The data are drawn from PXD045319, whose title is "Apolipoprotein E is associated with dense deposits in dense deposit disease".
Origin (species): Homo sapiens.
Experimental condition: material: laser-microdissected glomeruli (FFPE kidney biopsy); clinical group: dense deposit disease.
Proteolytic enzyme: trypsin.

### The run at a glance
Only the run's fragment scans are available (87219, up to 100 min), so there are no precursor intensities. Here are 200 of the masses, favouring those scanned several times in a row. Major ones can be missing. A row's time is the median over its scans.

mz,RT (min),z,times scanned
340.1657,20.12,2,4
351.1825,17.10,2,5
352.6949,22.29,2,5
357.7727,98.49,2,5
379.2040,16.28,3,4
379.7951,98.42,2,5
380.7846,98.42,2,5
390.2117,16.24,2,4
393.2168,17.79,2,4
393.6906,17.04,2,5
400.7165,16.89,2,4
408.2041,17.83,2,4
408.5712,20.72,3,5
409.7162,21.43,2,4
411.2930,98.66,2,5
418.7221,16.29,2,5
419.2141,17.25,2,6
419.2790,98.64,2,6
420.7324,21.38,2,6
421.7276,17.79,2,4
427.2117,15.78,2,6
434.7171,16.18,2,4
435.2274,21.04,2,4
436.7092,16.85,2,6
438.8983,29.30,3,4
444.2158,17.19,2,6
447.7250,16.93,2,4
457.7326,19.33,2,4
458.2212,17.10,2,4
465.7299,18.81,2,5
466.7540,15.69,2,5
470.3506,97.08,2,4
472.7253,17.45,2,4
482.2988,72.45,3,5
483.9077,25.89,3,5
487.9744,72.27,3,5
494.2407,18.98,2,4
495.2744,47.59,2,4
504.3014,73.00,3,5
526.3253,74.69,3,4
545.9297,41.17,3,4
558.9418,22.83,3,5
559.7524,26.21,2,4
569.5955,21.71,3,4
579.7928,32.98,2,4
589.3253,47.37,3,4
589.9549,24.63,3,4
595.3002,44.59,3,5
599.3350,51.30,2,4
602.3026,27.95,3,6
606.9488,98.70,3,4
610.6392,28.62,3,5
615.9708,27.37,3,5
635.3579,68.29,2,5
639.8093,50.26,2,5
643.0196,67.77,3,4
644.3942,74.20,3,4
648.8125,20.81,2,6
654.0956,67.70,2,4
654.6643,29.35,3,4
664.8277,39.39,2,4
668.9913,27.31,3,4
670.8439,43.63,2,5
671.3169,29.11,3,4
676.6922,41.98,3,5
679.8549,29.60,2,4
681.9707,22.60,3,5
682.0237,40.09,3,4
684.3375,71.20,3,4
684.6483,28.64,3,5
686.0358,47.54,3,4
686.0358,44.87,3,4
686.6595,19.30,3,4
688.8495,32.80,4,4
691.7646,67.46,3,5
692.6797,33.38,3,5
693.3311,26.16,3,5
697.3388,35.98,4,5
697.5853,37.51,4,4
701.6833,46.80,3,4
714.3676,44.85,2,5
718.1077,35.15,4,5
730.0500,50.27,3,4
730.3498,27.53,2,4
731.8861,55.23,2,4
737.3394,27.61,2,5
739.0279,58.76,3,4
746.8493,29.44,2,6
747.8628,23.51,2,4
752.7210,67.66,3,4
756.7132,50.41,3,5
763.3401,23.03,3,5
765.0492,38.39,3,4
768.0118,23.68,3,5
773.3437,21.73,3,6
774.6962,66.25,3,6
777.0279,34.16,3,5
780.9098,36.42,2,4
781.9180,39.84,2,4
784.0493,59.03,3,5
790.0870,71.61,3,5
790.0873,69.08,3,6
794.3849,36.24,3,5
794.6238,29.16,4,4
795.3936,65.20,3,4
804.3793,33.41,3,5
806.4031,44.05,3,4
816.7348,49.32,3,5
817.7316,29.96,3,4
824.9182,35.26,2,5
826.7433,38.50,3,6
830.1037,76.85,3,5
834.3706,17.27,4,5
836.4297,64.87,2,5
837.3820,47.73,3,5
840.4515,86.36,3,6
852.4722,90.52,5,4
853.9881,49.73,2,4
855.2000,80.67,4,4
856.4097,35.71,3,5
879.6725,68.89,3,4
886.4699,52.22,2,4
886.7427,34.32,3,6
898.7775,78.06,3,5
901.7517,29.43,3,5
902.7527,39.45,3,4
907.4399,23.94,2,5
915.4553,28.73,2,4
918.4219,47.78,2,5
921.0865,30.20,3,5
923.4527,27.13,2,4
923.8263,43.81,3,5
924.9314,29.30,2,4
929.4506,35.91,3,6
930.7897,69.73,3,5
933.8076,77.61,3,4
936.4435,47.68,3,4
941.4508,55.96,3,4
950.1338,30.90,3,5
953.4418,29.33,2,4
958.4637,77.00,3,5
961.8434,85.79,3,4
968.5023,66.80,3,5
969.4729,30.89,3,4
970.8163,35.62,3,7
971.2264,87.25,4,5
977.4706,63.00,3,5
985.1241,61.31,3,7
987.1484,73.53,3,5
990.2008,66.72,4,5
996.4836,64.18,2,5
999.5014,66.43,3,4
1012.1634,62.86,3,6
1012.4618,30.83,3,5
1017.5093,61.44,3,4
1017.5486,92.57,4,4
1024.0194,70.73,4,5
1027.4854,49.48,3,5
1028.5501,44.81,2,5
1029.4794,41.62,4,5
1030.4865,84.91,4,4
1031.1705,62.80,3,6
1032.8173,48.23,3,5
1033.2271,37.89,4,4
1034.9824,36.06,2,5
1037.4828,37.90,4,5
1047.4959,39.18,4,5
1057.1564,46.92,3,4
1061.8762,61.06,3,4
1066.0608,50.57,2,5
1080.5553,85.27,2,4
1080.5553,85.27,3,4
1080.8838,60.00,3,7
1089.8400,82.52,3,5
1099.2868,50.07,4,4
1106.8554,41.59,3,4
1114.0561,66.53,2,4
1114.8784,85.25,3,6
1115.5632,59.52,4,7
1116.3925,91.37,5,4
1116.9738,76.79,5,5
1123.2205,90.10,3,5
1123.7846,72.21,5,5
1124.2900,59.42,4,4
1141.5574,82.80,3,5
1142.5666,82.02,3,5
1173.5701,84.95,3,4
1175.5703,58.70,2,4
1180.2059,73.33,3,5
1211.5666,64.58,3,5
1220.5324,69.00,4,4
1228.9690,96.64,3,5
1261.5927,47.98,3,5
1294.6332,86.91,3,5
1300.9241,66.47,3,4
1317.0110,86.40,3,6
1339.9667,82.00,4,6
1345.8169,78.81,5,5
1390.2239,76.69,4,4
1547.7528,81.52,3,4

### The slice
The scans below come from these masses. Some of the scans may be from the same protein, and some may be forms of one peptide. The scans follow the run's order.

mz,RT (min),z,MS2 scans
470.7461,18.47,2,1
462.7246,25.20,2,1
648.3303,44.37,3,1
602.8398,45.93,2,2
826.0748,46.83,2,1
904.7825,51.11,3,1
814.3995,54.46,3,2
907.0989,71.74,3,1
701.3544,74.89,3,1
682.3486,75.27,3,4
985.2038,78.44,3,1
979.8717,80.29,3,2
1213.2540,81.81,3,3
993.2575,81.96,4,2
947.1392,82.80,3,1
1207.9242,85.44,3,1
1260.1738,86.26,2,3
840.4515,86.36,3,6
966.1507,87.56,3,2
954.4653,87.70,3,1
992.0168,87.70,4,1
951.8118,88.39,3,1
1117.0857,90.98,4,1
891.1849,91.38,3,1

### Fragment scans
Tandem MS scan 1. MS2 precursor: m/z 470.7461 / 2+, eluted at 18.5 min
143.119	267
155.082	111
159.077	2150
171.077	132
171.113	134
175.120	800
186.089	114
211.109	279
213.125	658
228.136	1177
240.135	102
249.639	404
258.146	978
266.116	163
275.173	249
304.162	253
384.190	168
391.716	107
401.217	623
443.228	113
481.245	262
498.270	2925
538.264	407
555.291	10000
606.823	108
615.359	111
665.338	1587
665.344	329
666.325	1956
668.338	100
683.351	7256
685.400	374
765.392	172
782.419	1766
Assigned peaks: 555.29 -> y5; 683.35 -> y6; 498.27 -> y4; 159.08 -> b2; 666.33 -> y6-NH3; 782.42 -> y7; 665.34 -> y6-H2O; 228.14 -> internal VQ; 258.15 -> b3; 175.12 -> y1; 401.22 -> y3; 538.26 -> y5-NH3; 249.64 -> y4^2+; 143.12 -> internal AV-CO; 481.25 -> y4-NH3; 304.16 -> y2; 765.39 -> y7-NH3; 384.19 -> y3-NH3; 171.11 -> internal AV; 186.09 -> internal QG; 443.23 -> b5; 155.08 -> internal GP; 391.72 -> y7^2+; 240.14 -> b3-H2O
Ranking:
  SAVQGPPER [0.99]
From: Immunoglobulin heavy constant alpha 1 (IGHA1, P01876) (or a close relative)

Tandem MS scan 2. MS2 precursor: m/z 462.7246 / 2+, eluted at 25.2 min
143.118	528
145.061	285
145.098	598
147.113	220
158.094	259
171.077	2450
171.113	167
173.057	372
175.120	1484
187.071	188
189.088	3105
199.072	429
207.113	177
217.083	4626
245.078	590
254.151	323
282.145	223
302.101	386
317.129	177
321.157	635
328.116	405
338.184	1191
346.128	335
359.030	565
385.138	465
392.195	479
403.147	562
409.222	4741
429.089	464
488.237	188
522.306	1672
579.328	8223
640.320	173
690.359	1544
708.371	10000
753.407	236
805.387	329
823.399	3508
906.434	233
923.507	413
Assigned peaks: 708.37 -> y6; 579.33 -> y5; 409.22 -> y3; 217.08 -> b2; 823.40 -> y7; 189.09 -> a2; 522.31 -> y4; 690.36 -> y6-H2O; 175.12 -> y1; 338.18 -> y2; 321.16 -> y2-NH3; 245.08 -> internal DE; 403.15 -> b4; 143.12 -> internal GI-CO; 392.20 -> y3-NH3; 385.14 -> b4-H2O; 199.07 -> b2-H2O; 328.12 -> b3-H2O; 302.10 -> internal DEG; 346.13 -> b3; 805.39 -> y7-H2O; 158.09 -> y1-NH3; 187.07 -> internal EG; 171.11 -> internal GI
Ranking:
  TDEGIAYR [0.99]
From: Peroxiredoxin-2 (PRDX2, P32119)

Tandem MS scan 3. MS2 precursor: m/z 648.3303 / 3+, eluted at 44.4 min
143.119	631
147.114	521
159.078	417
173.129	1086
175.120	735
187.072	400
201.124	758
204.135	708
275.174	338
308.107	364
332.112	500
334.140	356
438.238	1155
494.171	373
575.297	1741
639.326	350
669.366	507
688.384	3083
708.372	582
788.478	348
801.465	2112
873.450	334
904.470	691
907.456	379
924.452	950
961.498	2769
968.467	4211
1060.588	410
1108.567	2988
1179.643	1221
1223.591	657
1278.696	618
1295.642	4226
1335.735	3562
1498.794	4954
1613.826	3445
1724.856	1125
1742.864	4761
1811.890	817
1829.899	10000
Assigned peaks: 1829.90 -> y16; 1498.79 -> y13; 1742.86 -> y15; 1335.74 -> y12; 1613.83 -> y14; 1179.64 -> y10; 1724.86 -> y15-H2O; 173.13 -> a2; 924.45 -> y8; 1811.89 -> y16-H2O; 201.12 -> b2; 175.12 -> y1; 708.37 -> y6; 332.11 -> internal SED; 159.08 -> internal EG-CO; 187.07 -> internal EG
Ranking:
  LSEDYGVLK[+14.0157]TDEGIAYR [0.85]
  other [0.15]
From: Peroxiredoxin-2 (PRDX2, P32119)

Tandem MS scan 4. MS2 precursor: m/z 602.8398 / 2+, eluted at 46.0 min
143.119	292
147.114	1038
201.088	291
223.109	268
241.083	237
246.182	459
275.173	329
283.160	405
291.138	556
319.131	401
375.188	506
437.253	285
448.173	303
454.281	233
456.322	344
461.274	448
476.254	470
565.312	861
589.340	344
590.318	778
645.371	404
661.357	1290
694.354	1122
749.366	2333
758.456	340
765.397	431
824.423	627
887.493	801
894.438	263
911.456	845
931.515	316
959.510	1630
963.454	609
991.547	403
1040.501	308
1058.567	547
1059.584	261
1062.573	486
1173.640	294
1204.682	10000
Assigned peaks: 1204.68 -> parent; 749.37 -> b6; 959.51 -> b8; 147.11 -> y1; 375.19 -> b6^2+; 1062.57 -> y9; 476.25 -> b4; 246.18 -> y2; 589.34 -> b5; 456.32 -> y4; 931.52 -> a8
Ranking:
  K[+14.0157]AFDIC[+57.0215]PLVK [0.90]
From: Complement C5 (C5, P01031)

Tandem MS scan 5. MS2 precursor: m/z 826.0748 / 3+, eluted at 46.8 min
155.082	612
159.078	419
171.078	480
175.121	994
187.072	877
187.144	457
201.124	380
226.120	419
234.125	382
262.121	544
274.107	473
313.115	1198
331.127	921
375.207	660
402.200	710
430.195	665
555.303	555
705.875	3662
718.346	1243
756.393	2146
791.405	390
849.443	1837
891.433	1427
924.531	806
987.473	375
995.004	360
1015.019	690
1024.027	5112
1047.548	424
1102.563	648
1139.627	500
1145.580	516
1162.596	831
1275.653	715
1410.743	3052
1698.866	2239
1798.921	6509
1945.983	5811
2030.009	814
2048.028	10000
Assigned peaks: 1798.92 -> y17; 1945.98 -> y18; 1024.03 -> y19^2+; 705.88 -> y14^2+; 1410.74 -> y14; 756.39 -> y15^2+; 849.44 -> y16^2+; 891.43 -> y17-NH3^2+; 313.12 -> b4-H2O; 175.12 -> y1; 331.13 -> b4; 187.07 -> b2; 2030.01 -> y19-NH3; 402.20 -> a5; 1015.02 -> y19-H2O^2+; 430.20 -> b5; 155.08 -> internal GP; 555.30 -> y5; 1145.58 -> y22^2+; 1139.63 -> y11; 274.11 -> b3; 159.08 -> a2; 201.12 -> internal VT
Ranking:
  DASGVTFTWTPSSGK[+14.0157]SAVQGPPER [0.35]
  other [0.65]
From: Immunoglobulin heavy constant alpha 1 (IGHA1, P01876), if the peptide is right

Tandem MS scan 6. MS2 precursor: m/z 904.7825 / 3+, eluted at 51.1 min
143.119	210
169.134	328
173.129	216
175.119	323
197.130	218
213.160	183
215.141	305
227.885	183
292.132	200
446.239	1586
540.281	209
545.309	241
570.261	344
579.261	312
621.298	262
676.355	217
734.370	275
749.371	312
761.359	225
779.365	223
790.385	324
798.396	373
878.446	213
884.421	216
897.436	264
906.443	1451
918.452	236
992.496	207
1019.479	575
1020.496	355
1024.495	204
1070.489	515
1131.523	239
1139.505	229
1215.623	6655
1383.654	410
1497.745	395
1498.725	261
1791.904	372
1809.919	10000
Assigned peaks: 1215.62 -> y11; 446.24 -> y4; 1070.49 -> b9; 1497.75 -> b13; 570.26 -> b10-H2O^2+; 169.13 -> internal PV-CO; 790.39 -> y7; 175.12 -> y1; 749.37 -> b13^2+; 579.26 -> b10^2+; 621.30 -> b5; 545.31 -> y5; 918.45 -> y8; 1139.51 -> b10-H2O; 761.36 -> b7-H2O; 779.37 -> b7; 197.13 -> internal PV; 676.36 -> y6; 540.28 -> internal PVTQN; 292.13 -> internal YQ
Ranking:
  EK[+14.0157]FSDASYQSINIPVTQNMVPSSR [0.65]
  E[+14.0157]KFSDASYQSINIPVTQNMVPSSR [0.15]
  EKFSD[+14.0157]ASYQSINIPVTQNMVPSSR [0.10]
The doubt is over which residue is modified.
From: Complement C5 (C5, P01031)

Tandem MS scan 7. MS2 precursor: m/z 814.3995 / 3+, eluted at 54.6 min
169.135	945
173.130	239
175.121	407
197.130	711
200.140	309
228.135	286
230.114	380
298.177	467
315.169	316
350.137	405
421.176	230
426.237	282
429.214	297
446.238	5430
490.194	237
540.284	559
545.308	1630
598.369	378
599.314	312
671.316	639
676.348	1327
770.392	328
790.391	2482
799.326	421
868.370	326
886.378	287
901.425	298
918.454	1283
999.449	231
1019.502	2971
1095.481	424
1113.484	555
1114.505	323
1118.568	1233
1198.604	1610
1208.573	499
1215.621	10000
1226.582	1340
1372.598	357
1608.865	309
Assigned peaks: 1215.62 -> y11; 446.24 -> y4; 1019.50 -> y9; 790.39 -> y7; 545.31 -> y5; 1198.60 -> y11-NH3; 1226.58 -> b11; 676.35 -> y6; 918.45 -> y8; 1118.57 -> y10; 169.14 -> internal PV-CO; 197.13 -> internal PV; 540.28 -> internal PVTQN; 1113.48 -> b10; 1208.57 -> b11-H2O; 298.18 -> internal PVT; 1095.48 -> b10-H2O; 799.33 -> b7; 175.12 -> y1; 350.14 -> b3; 230.11 -> internal TQ; 315.17 -> internal SIN; 599.31 -> y11-H2O^2+; 200.14 -> internal IN-CO; 901.43 -> y8-NH3; 429.21 -> y4-NH3; 228.14 -> internal IN; 426.24 -> internal PVTQ; 490.19 -> b5-H2O; 999.45 -> b9; 421.18 -> b4
Ranking:
  FSDASYQSINIPVTQNMVPSSR [0.99]
From: Complement C5 (C5, P01031)

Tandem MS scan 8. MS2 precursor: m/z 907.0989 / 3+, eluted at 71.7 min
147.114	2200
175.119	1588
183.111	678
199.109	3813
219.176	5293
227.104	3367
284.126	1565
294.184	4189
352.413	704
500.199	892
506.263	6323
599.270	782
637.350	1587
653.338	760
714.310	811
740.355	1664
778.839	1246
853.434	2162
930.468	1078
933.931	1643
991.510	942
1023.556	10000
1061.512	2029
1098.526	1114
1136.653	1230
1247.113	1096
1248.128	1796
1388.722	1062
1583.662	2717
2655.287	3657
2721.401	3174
Assigned peaks: 1023.56 -> y9; 506.26 -> y4; 294.18 -> y2; 199.11 -> a2; 227.10 -> b2; 1583.66 -> b14; 147.11 -> y1; 740.36 -> y6; 933.93 -> b17^2+; 637.35 -> y11^2+; 284.13 -> b3; 1136.65 -> y10; 1098.53 -> b20-H2O^2+; 1247.11 -> y22^2+; 1388.72 -> y12; 500.20 -> b5; 714.31 -> b7; 599.27 -> b6; 653.34 -> y5
Ranking:
  PEGSEVDM[+15.9949]VEEIDHIGIISFPDFK [0.99]
From: Complement C5 (C5, P01031)

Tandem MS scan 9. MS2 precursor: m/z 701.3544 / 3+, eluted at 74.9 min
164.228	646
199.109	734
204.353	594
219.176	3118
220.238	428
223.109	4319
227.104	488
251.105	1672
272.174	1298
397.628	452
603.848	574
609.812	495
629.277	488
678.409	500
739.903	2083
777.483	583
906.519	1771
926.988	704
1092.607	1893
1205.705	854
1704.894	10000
Assigned peaks: 1704.89 -> y13; 223.11 -> a2; 739.90 -> y11^2+; 1092.61 -> y8; 906.52 -> y7; 251.11 -> b2; 272.17 -> y2; 1205.71 -> y9; 199.11 -> internal PE-CO; 777.48 -> y6; 678.41 -> y5; 227.10 -> internal PE
Ranking:
  SYFPESWLWEVH[+57.0215]LVPR [0.70]
  other [0.30]
From: Complement C5 (C5, P01031), if the peptide is right

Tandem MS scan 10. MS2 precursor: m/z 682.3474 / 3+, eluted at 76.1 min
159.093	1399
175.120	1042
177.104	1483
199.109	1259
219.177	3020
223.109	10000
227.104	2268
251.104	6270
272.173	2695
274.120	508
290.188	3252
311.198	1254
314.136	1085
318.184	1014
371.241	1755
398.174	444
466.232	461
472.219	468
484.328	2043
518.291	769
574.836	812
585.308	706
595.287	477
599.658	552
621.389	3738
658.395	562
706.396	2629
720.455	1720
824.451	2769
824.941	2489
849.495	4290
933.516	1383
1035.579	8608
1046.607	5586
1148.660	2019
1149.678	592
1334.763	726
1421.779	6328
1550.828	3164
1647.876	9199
Assigned peaks: 223.11 -> a2; 1647.88 -> y13; 1035.58 -> y8; 1421.78 -> y11; 251.10 -> b2; 849.50 -> y7; 621.39 -> y5; 1550.83 -> y12; 824.45 -> y13^2+; 272.17 -> y2; 227.10 -> internal PE; 484.33 -> y4; 1148.66 -> y9; 371.24 -> y3; 720.46 -> y6; 159.09 -> Imm-W; 199.11 -> internal PE-CO; 311.20 -> y5^2+; 314.14 -> internal PES; 175.12 -> y1; 574.84 -> y9^2+; 518.29 -> y8^2+; 274.12 -> internal SW; 398.17 -> b3
Ranking:
  SYFPESWLWEVHLVPR [0.99]
From: Complement C5 (C5, P01031)

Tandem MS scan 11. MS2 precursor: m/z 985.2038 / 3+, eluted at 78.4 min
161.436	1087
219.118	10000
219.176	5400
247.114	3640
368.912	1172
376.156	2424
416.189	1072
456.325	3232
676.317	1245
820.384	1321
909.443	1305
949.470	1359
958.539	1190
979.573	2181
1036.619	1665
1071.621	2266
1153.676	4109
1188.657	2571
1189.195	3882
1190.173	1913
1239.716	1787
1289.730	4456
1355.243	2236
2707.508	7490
Assigned peaks: -
Ranking: none found

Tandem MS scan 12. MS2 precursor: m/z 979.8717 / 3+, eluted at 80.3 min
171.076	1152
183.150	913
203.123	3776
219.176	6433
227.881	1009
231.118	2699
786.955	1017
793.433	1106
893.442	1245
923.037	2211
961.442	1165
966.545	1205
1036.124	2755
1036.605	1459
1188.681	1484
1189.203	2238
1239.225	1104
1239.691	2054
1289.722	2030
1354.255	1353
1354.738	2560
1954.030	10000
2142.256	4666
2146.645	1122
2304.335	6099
Assigned peaks: -
Ranking: none found

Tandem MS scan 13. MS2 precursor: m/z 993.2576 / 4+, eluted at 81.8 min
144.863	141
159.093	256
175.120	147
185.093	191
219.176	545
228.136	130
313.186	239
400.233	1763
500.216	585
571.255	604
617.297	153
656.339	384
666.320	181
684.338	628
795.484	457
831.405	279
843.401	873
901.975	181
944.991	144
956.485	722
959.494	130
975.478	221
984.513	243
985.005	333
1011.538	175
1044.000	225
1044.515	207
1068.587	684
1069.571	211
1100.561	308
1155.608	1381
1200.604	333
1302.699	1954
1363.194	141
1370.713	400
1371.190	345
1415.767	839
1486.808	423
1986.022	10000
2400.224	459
Assigned peaks: 843.40 -> y7; 956.49 -> y8; 2400.22 -> y21; 1370.71 -> y25^2+; 1200.60 -> y21^2+; 1100.56 -> y19^2+; 1044.00 -> y18^2+; 617.30 -> y5; 175.12 -> y1
Ranking:
  VDDGVASFVLNLPSGVTVLEFNVK[+14.0157]TDAPDLPEENQAR [0.25]
  VDDGVASFVLNLPSGVTVLE[+14.0157]FNVKTDAPDLPEENQAR [0.05]
  other [0.70]
The doubt is over which residue is modified.
From: Complement C5 (C5, P01031), if the peptide is right

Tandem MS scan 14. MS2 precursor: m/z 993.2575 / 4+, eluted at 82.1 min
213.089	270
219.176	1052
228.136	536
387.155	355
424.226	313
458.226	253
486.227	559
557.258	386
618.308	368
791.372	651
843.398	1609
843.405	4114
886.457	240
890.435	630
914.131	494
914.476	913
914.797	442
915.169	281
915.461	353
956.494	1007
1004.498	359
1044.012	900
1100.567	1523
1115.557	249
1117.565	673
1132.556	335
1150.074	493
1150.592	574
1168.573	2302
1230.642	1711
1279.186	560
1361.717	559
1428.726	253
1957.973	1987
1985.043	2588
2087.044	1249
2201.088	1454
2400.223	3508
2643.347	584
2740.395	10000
Assigned peaks: 2740.40 -> y25; 2400.22 -> y21; 1168.57 -> y10; 1957.97 -> y17; 1230.64 -> b12; 843.40 -> y7; 1100.57 -> y19^2+; 2087.04 -> y18; 956.49 -> y8; 1044.01 -> y18^2+; 1117.57 -> b11; 791.37 -> b8; 890.44 -> b9; 2643.35 -> y24; 486.23 -> b5; 1361.72 -> y25-H2O^2+; 228.14 -> internal LN; 914.13 -> y25^3+; 1150.07 -> y20^2+; 557.26 -> b6; 387.16 -> b4; 213.09 -> internal PD; 458.23 -> a5
Ranking:
  VDDGVASFVLNLPSGVTVLEFNVK[+14.0157]TDAPDLPEENQAR [0.30]
  other [0.70]
From: Complement C5 (C5, P01031), if the peptide is right

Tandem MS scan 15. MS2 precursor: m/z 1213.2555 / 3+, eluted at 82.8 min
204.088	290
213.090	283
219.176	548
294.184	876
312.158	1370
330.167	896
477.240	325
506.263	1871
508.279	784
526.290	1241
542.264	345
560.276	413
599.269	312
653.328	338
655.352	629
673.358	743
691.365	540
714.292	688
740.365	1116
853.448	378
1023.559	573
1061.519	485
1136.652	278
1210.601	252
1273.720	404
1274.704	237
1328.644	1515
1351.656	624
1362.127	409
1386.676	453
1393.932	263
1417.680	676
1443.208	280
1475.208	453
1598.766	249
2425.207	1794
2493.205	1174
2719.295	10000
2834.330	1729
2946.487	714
Relative to scan 8, the neutral mass is about 918.47 Da heavier. The peaks in common include scan 8's y2, y4, y5, y6, y9 and y10.
Assigned peaks: 2719.30 -> y24; 506.26 -> y4; 2834.33 -> y25; 312.16 -> b3-H2O; 526.29 -> b5-H2O; 2493.21 -> y22; 740.37 -> y6; 330.17 -> b3; 294.18 -> y2; 673.36 -> b6-H2O; 1417.68 -> y25^2+; 1351.66 -> y24-NH3^2+; 1023.56 -> y9; 691.37 -> b6; 1273.72 -> y11; 853.45 -> y7; 653.33 -> y5; 477.24 -> internal TFID; 599.27 -> internal PEGSEV; 213.09 -> b2-H2O; 1136.65 -> y10
Ranking:
  ETVLTFIDPEGSEVDM[+15.9949]VEEIDHIGIISFPDFK [0.90]
From: Complement C5 (C5, P01031)

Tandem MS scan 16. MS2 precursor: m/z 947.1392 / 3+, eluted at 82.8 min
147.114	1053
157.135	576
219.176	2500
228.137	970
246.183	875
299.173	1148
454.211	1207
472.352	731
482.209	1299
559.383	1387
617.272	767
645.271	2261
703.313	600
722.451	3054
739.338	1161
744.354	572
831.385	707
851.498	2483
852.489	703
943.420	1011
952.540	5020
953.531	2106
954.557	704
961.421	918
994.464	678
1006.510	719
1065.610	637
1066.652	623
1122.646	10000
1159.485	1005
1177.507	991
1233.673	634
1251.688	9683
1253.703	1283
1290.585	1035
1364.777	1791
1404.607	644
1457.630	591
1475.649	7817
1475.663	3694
Assigned peaks: 1122.65 -> y10; 1251.69 -> y11; 1475.65 -> b14; 952.54 -> y8; 722.45 -> y6; 851.50 -> y7; 645.27 -> b6; 1364.78 -> y12; 559.38 -> y5; 482.21 -> b5; 454.21 -> a5; 299.17 -> internal INA; 147.11 -> y1; 1290.59 -> b12; 1159.49 -> b11-H2O; 228.14 -> internal IN; 961.42 -> b9; 246.18 -> y2; 617.27 -> a6; 472.35 -> y4; 1404.61 -> b13; 1065.61 -> y9; 1233.67 -> y11-H2O; 1457.63 -> b14-H2O
Ranking:
  YGGGFYSTQDTINAIEGLTEYSLLVK [0.99]
From: Complement C5 (C5, P01031)

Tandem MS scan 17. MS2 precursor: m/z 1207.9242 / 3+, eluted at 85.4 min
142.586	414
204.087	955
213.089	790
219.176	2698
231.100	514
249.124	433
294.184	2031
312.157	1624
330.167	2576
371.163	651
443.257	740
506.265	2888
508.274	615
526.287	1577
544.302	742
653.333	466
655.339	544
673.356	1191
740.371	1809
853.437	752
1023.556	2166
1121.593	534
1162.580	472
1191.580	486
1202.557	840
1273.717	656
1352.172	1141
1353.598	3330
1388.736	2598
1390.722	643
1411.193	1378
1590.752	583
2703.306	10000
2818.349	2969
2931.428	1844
Relative to scan 15, this peptide measures about 15.99 Da lighter. The peaks in common include that scan's b3, y2, y4, y5, y6, y7, y9 and y11. Moved by the same mass: that scan's y24 to 2703.31, y25 to 2818.35.
Assigned peaks: 2703.31 -> y24; 2818.35 -> y25; 506.27 -> y4; 1388.74 -> y12; 330.17 -> b3; 1023.56 -> y9; 294.18 -> y2; 2931.43 -> y26; 740.37 -> y6; 312.16 -> b3-H2O; 526.29 -> b5-H2O; 673.36 -> b6-H2O; 1352.17 -> y24^2+; 213.09 -> b2-H2O; 853.44 -> y7; 544.30 -> b5; 443.26 -> b4; 1273.72 -> y11; 231.10 -> b2; 653.33 -> y5; 249.12 -> internal TF
Ranking:
  ETVLTFIDPEGSEVDMVEEIDHIGIISFPDFK [0.90]
From: Complement C5 (C5, P01031)

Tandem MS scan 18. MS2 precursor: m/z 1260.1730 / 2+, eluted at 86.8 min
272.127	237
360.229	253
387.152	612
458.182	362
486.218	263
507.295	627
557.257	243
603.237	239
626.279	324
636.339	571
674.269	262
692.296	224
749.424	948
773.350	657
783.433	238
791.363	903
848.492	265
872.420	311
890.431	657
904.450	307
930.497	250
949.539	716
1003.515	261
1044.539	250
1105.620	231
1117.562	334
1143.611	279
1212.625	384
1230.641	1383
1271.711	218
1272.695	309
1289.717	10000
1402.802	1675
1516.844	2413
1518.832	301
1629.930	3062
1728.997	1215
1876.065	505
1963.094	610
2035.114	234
Assigned peaks: 1289.72 -> y12; 1629.93 -> y15; 1516.84 -> y14; 1402.80 -> y13; 1230.64 -> b12; 1729.00 -> y16; 749.42 -> y6; 791.36 -> b8; 949.54 -> y8; 773.35 -> b8-H2O; 890.43 -> b9; 507.30 -> y4; 387.15 -> b4; 1963.09 -> y18; 636.34 -> y5; 1876.07 -> y17; 1212.63 -> b12-H2O; 1117.56 -> b11; 626.28 -> b7-H2O; 872.42 -> b9-H2O; 1272.70 -> y12-NH3; 848.49 -> y7; 486.22 -> b5; 1003.52 -> b10; 360.23 -> y3; 557.26 -> b6; 272.13 -> internal DGV; 1271.71 -> y12-H2O
Ranking:
  VDDGVASFVLNLPSGVTVLEFNVK [0.99]
From: Complement C5 (C5, P01031)

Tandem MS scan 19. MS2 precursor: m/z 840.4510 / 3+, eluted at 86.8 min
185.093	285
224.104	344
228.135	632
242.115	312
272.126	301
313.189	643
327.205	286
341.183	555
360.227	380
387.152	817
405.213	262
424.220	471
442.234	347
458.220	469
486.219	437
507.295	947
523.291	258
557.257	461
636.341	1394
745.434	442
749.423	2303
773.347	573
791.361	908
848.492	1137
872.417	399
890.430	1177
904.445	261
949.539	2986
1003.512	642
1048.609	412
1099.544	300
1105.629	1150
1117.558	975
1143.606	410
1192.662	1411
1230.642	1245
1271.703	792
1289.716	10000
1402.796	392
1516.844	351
The same neutral mass as scan 18, at another charge and at about the same time. The peaks in common include scan 18's y4, y5, y6, y7, y8, y12, y13 and y14.
Assigned peaks: 1289.72 -> y12; 949.54 -> y8; 749.42 -> y6; 1192.66 -> y11; 636.34 -> y5; 1230.64 -> b12; 890.43 -> b9; 1105.63 -> y10; 848.49 -> y7; 1117.56 -> b11; 507.30 -> y4; 791.36 -> b8; 387.15 -> b4; 1271.70 -> y12-H2O; 1003.51 -> b10; 228.14 -> internal LN; 773.35 -> b8-H2O; 341.18 -> internal PSGV; 557.26 -> b6; 486.22 -> b5; 1048.61 -> y9; 872.42 -> b9-H2O; 1402.80 -> y13; 360.23 -> y3; 1516.84 -> y14; 442.23 -> internal PSGVT; 224.10 -> internal PSG-H2O; 242.12 -> internal PSG; 272.13 -> internal DGV; 1099.54 -> b11-H2O; 327.21 -> internal VLN; 185.09 -> internal PS; 405.21 -> internal VASF
Ranking:
  VDDGVASFVLNLPSGVTVLEFNVK [0.99]
From: Complement C5 (C5, P01031)

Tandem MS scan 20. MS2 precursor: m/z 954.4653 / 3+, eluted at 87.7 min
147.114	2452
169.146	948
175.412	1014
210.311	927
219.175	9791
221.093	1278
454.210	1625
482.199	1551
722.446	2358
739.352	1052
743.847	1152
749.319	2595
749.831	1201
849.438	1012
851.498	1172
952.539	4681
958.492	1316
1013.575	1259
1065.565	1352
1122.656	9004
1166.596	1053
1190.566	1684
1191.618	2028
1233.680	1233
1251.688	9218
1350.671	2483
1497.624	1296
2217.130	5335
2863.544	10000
Assigned peaks: 1251.69 -> y11; 1122.66 -> y10; 2217.13 -> y20; 952.54 -> y8; 147.11 -> y1; 722.45 -> y6; 454.21 -> a5; 482.20 -> b5; 1065.57 -> y19^2+; 1497.62 -> b14; 221.09 -> b2; 1233.68 -> y11-H2O; 851.50 -> y7
Ranking:
  YGGGFYSTQDTINAIEGLTEYSLLVK and a sodium ion in place of a proton (+21.982 Da), position not fixed by the fragments [0.40]
  other [0.60]
From: Complement C5 (C5, P01031), if the peptide is right

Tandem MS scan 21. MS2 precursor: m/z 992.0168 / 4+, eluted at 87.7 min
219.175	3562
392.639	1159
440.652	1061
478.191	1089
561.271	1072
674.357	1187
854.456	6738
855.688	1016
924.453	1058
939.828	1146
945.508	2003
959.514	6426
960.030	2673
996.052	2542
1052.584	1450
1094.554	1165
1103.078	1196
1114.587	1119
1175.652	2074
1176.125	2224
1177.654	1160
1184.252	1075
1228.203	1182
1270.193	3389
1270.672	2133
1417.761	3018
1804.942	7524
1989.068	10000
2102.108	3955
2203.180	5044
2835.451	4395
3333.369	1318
Assigned peaks: -
Ranking: unassigned

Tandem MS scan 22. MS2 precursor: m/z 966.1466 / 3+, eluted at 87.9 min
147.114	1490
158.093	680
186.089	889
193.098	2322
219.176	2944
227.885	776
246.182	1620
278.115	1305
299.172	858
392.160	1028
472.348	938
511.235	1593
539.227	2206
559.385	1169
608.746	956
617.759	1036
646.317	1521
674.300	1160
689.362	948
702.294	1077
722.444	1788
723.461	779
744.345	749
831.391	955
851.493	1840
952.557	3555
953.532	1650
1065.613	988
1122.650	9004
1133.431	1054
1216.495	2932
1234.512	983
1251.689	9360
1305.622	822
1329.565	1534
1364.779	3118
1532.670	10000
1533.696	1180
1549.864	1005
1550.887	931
Compared with scan 16, the neutral mass is about 57.02 Da heavier. Recurring here: scan 16's y4, y5, y6, y7, y9, y10, y11 and y12. Shifted by that mass: that scan's b5 to 539.23, b6 to 702.29, b14 to 1532.67.
Assigned peaks: 1532.67 -> b14; 1251.69 -> y11; 1122.65 -> y10; 1364.78 -> y12; 1216.50 -> b11-H2O; 193.10 -> a1; 539.23 -> b5; 851.49 -> y7; 722.44 -> y6; 246.18 -> y2; 511.24 -> a5; 1329.57 -> b12-H2O; 147.11 -> y1; 278.12 -> b2; 559.39 -> y5; 674.30 -> a6; 702.29 -> b6; 392.16 -> b4; 1549.86 -> y14; 1065.61 -> y9; 1234.51 -> b11; 472.35 -> y4; 186.09 -> internal NA; 299.17 -> internal INA; 158.09 -> internal NA-CO
Ranking:
  [+57.0215]-YGGGFYSTQDTINAIEGLTEYSLLVK [0.70]
  other [0.30]
From: Complement C5 (C5, P01031), if the peptide is right

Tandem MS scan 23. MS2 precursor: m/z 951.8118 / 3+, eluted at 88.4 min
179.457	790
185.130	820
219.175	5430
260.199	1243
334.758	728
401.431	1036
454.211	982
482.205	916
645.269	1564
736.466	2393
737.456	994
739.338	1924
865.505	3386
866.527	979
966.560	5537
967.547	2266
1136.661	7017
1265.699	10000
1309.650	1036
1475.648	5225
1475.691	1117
Assigned peaks: -
Ranking: unassigned

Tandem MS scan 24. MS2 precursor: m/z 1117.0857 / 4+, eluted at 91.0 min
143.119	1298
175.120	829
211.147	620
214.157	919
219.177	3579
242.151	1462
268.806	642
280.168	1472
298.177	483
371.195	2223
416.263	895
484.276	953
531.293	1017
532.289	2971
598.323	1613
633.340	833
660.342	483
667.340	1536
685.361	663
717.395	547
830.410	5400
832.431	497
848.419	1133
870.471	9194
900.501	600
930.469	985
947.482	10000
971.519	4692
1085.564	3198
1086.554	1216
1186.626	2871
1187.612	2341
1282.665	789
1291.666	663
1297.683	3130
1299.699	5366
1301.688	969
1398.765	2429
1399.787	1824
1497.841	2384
Assigned peaks: 947.48 -> b8; 870.47 -> y7; 830.41 -> b7-H2O; 1299.70 -> y11; 971.52 -> y8; 1085.56 -> y9; 1297.68 -> b12-H2O; 1186.63 -> y10; 1398.77 -> y12; 1497.84 -> y13; 1187.61 -> y21-NH3^2+; 371.20 -> b3; 598.32 -> b5; 667.34 -> b6-H2O; 280.17 -> internal PVT-H2O; 242.15 -> b2; 143.12 -> a1; 848.42 -> b7; 531.29 -> y4; 930.47 -> b8-NH3; 1301.69 -> y23-NH3^2+; 484.28 -> b4; 214.16 -> a2; 416.26 -> y3; 175.12 -> y1; 1282.67 -> y11-NH3; 685.36 -> b6; 211.15 -> internal PL; 298.18 -> internal PVT; 660.34 -> y5
Ranking:
  [+57.0215]-LAELNSYVPVTAYTGPLVEDFLSGFQVVVLTNTPLEDQLR [0.40]
  other [0.60]
From: Ubiquitin-like modifier-activating enzyme 1 (UBA1, P22314), if the peptide is right

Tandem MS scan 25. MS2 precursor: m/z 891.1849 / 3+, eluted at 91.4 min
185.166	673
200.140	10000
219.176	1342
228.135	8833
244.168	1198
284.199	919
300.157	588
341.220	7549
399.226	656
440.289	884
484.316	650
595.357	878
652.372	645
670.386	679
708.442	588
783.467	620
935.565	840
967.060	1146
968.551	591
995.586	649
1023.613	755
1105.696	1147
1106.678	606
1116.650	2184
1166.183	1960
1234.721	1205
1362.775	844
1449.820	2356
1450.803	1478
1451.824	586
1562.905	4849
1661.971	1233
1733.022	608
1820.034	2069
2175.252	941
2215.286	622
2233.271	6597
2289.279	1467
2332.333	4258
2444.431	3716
Assigned peaks: 200.14 -> a2; 228.14 -> b2; 341.22 -> b3; 1562.91 -> y14; 2444.43 -> y23; 1449.82 -> y13; 1116.65 -> y21^2+; 1820.03 -> y17; 1166.18 -> y22^2+; 1661.97 -> y15; 1234.72 -> y11; 244.17 -> y2; 1105.70 -> y10; 967.06 -> y18^2+; 2175.25 -> y20; 284.20 -> internal AVL; 440.29 -> b4; 595.36 -> y5; 1362.78 -> y12; 935.57 -> y8; 1023.61 -> y19^2+; 399.23 -> internal LVGE; 2215.29 -> y21-NH3; 1733.02 -> y16; 300.16 -> internal GEI; 708.44 -> y6
Ranking:
  [+57.0215]-GLLVGEILSAVLSQEGINILTHLPK [0.65]
  other [0.35]
From: Complement C5 (C5, P01031), if the peptide is right

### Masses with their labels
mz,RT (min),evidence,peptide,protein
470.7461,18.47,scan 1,SAVQGPPER,IGHA1 (or a close relative)
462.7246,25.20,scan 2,TDEGIAYR,PRDX2
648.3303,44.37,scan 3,LSEDYGVLK[+14.0157]TDEGIAYR,PRDX2
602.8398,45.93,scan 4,K[+14.0157]AFDIC[+57.0215]PLVK,C5
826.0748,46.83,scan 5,DASGVTFTWTPSSGK[+14.0157]SAVQGPPER (only a guess),"IGHA1, if the peptide is right"
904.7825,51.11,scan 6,EK[+14.0157]FSDASYQSINIPVTQNMVPSSR (site uncertain),C5
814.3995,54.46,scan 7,FSDASYQSINIPVTQNMVPSSR,C5
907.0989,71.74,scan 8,PEGSEVDM[+15.9949]VEEIDHIGIISFPDFK,C5
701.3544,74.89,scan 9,SYFPESWLWEVH[+57.0215]LVPR (uncertain),"C5, if the peptide is right"
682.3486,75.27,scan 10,SYFPESWLWEVHLVPR,C5
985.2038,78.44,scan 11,not assigned,-
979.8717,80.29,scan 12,not assigned,-
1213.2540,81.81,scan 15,ETVLTFIDPEGSEVDM[+15.9949]VEEIDHIGIISFPDFK,C5
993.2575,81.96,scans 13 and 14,VDDGVASFVLNLPSGVTVLEFNVK[+14.0157]TDAPDLPEENQAR (only a guess),"C5, if the peptide is right"
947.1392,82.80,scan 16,YGGGFYSTQDTINAIEGLTEYSLLVK,C5
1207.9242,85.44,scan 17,ETVLTFIDPEGSEVDMVEEIDHIGIISFPDFK,C5
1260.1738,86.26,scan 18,VDDGVASFVLNLPSGVTVLEFNVK,C5
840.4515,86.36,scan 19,VDDGVASFVLNLPSGVTVLEFNVK,C5
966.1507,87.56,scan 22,[+57.0215]-YGGGFYSTQDTINAIEGLTEYSLLVK (uncertain),"C5, if the peptide is right"
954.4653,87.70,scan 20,"YGGGFYSTQDTINAIEGLTEYSLLVK, carrying a sodium ion in place of a proton (+21.982 Da) at an undetermined site (only a guess)","C5, if the peptide is right"
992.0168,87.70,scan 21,not assigned,-
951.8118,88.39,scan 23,not assigned,-
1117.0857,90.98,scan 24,[+57.0215]-LAELNSYVPVTAYTGPLVEDFLSGFQVVVLTNTPLEDQLR (only a guess),"UBA1, if the peptide is right"
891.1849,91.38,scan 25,[+57.0215]-GLLVGEILSAVLSQEGINILTHLPK (uncertain),"C5, if the peptide is right"

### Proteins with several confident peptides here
- Scans 2 and 3: 2 peptides of Peroxiredoxin-2 (PRDX2, P32119). These scans cover residues 111-127 of its 198 residues.
- Scans 4, 6, 7, 8, 10, 15, 16, 17, 18 and 19: 8 peptides of Complement C5 (C5, P01031). These scans cover residues 158-189, 413-436, 516-539, 767-782, 1154-1163 and 1280-1305 of its 1676 residues. Scans 9, 13, 14, 20, 22 and 25 may belong here too.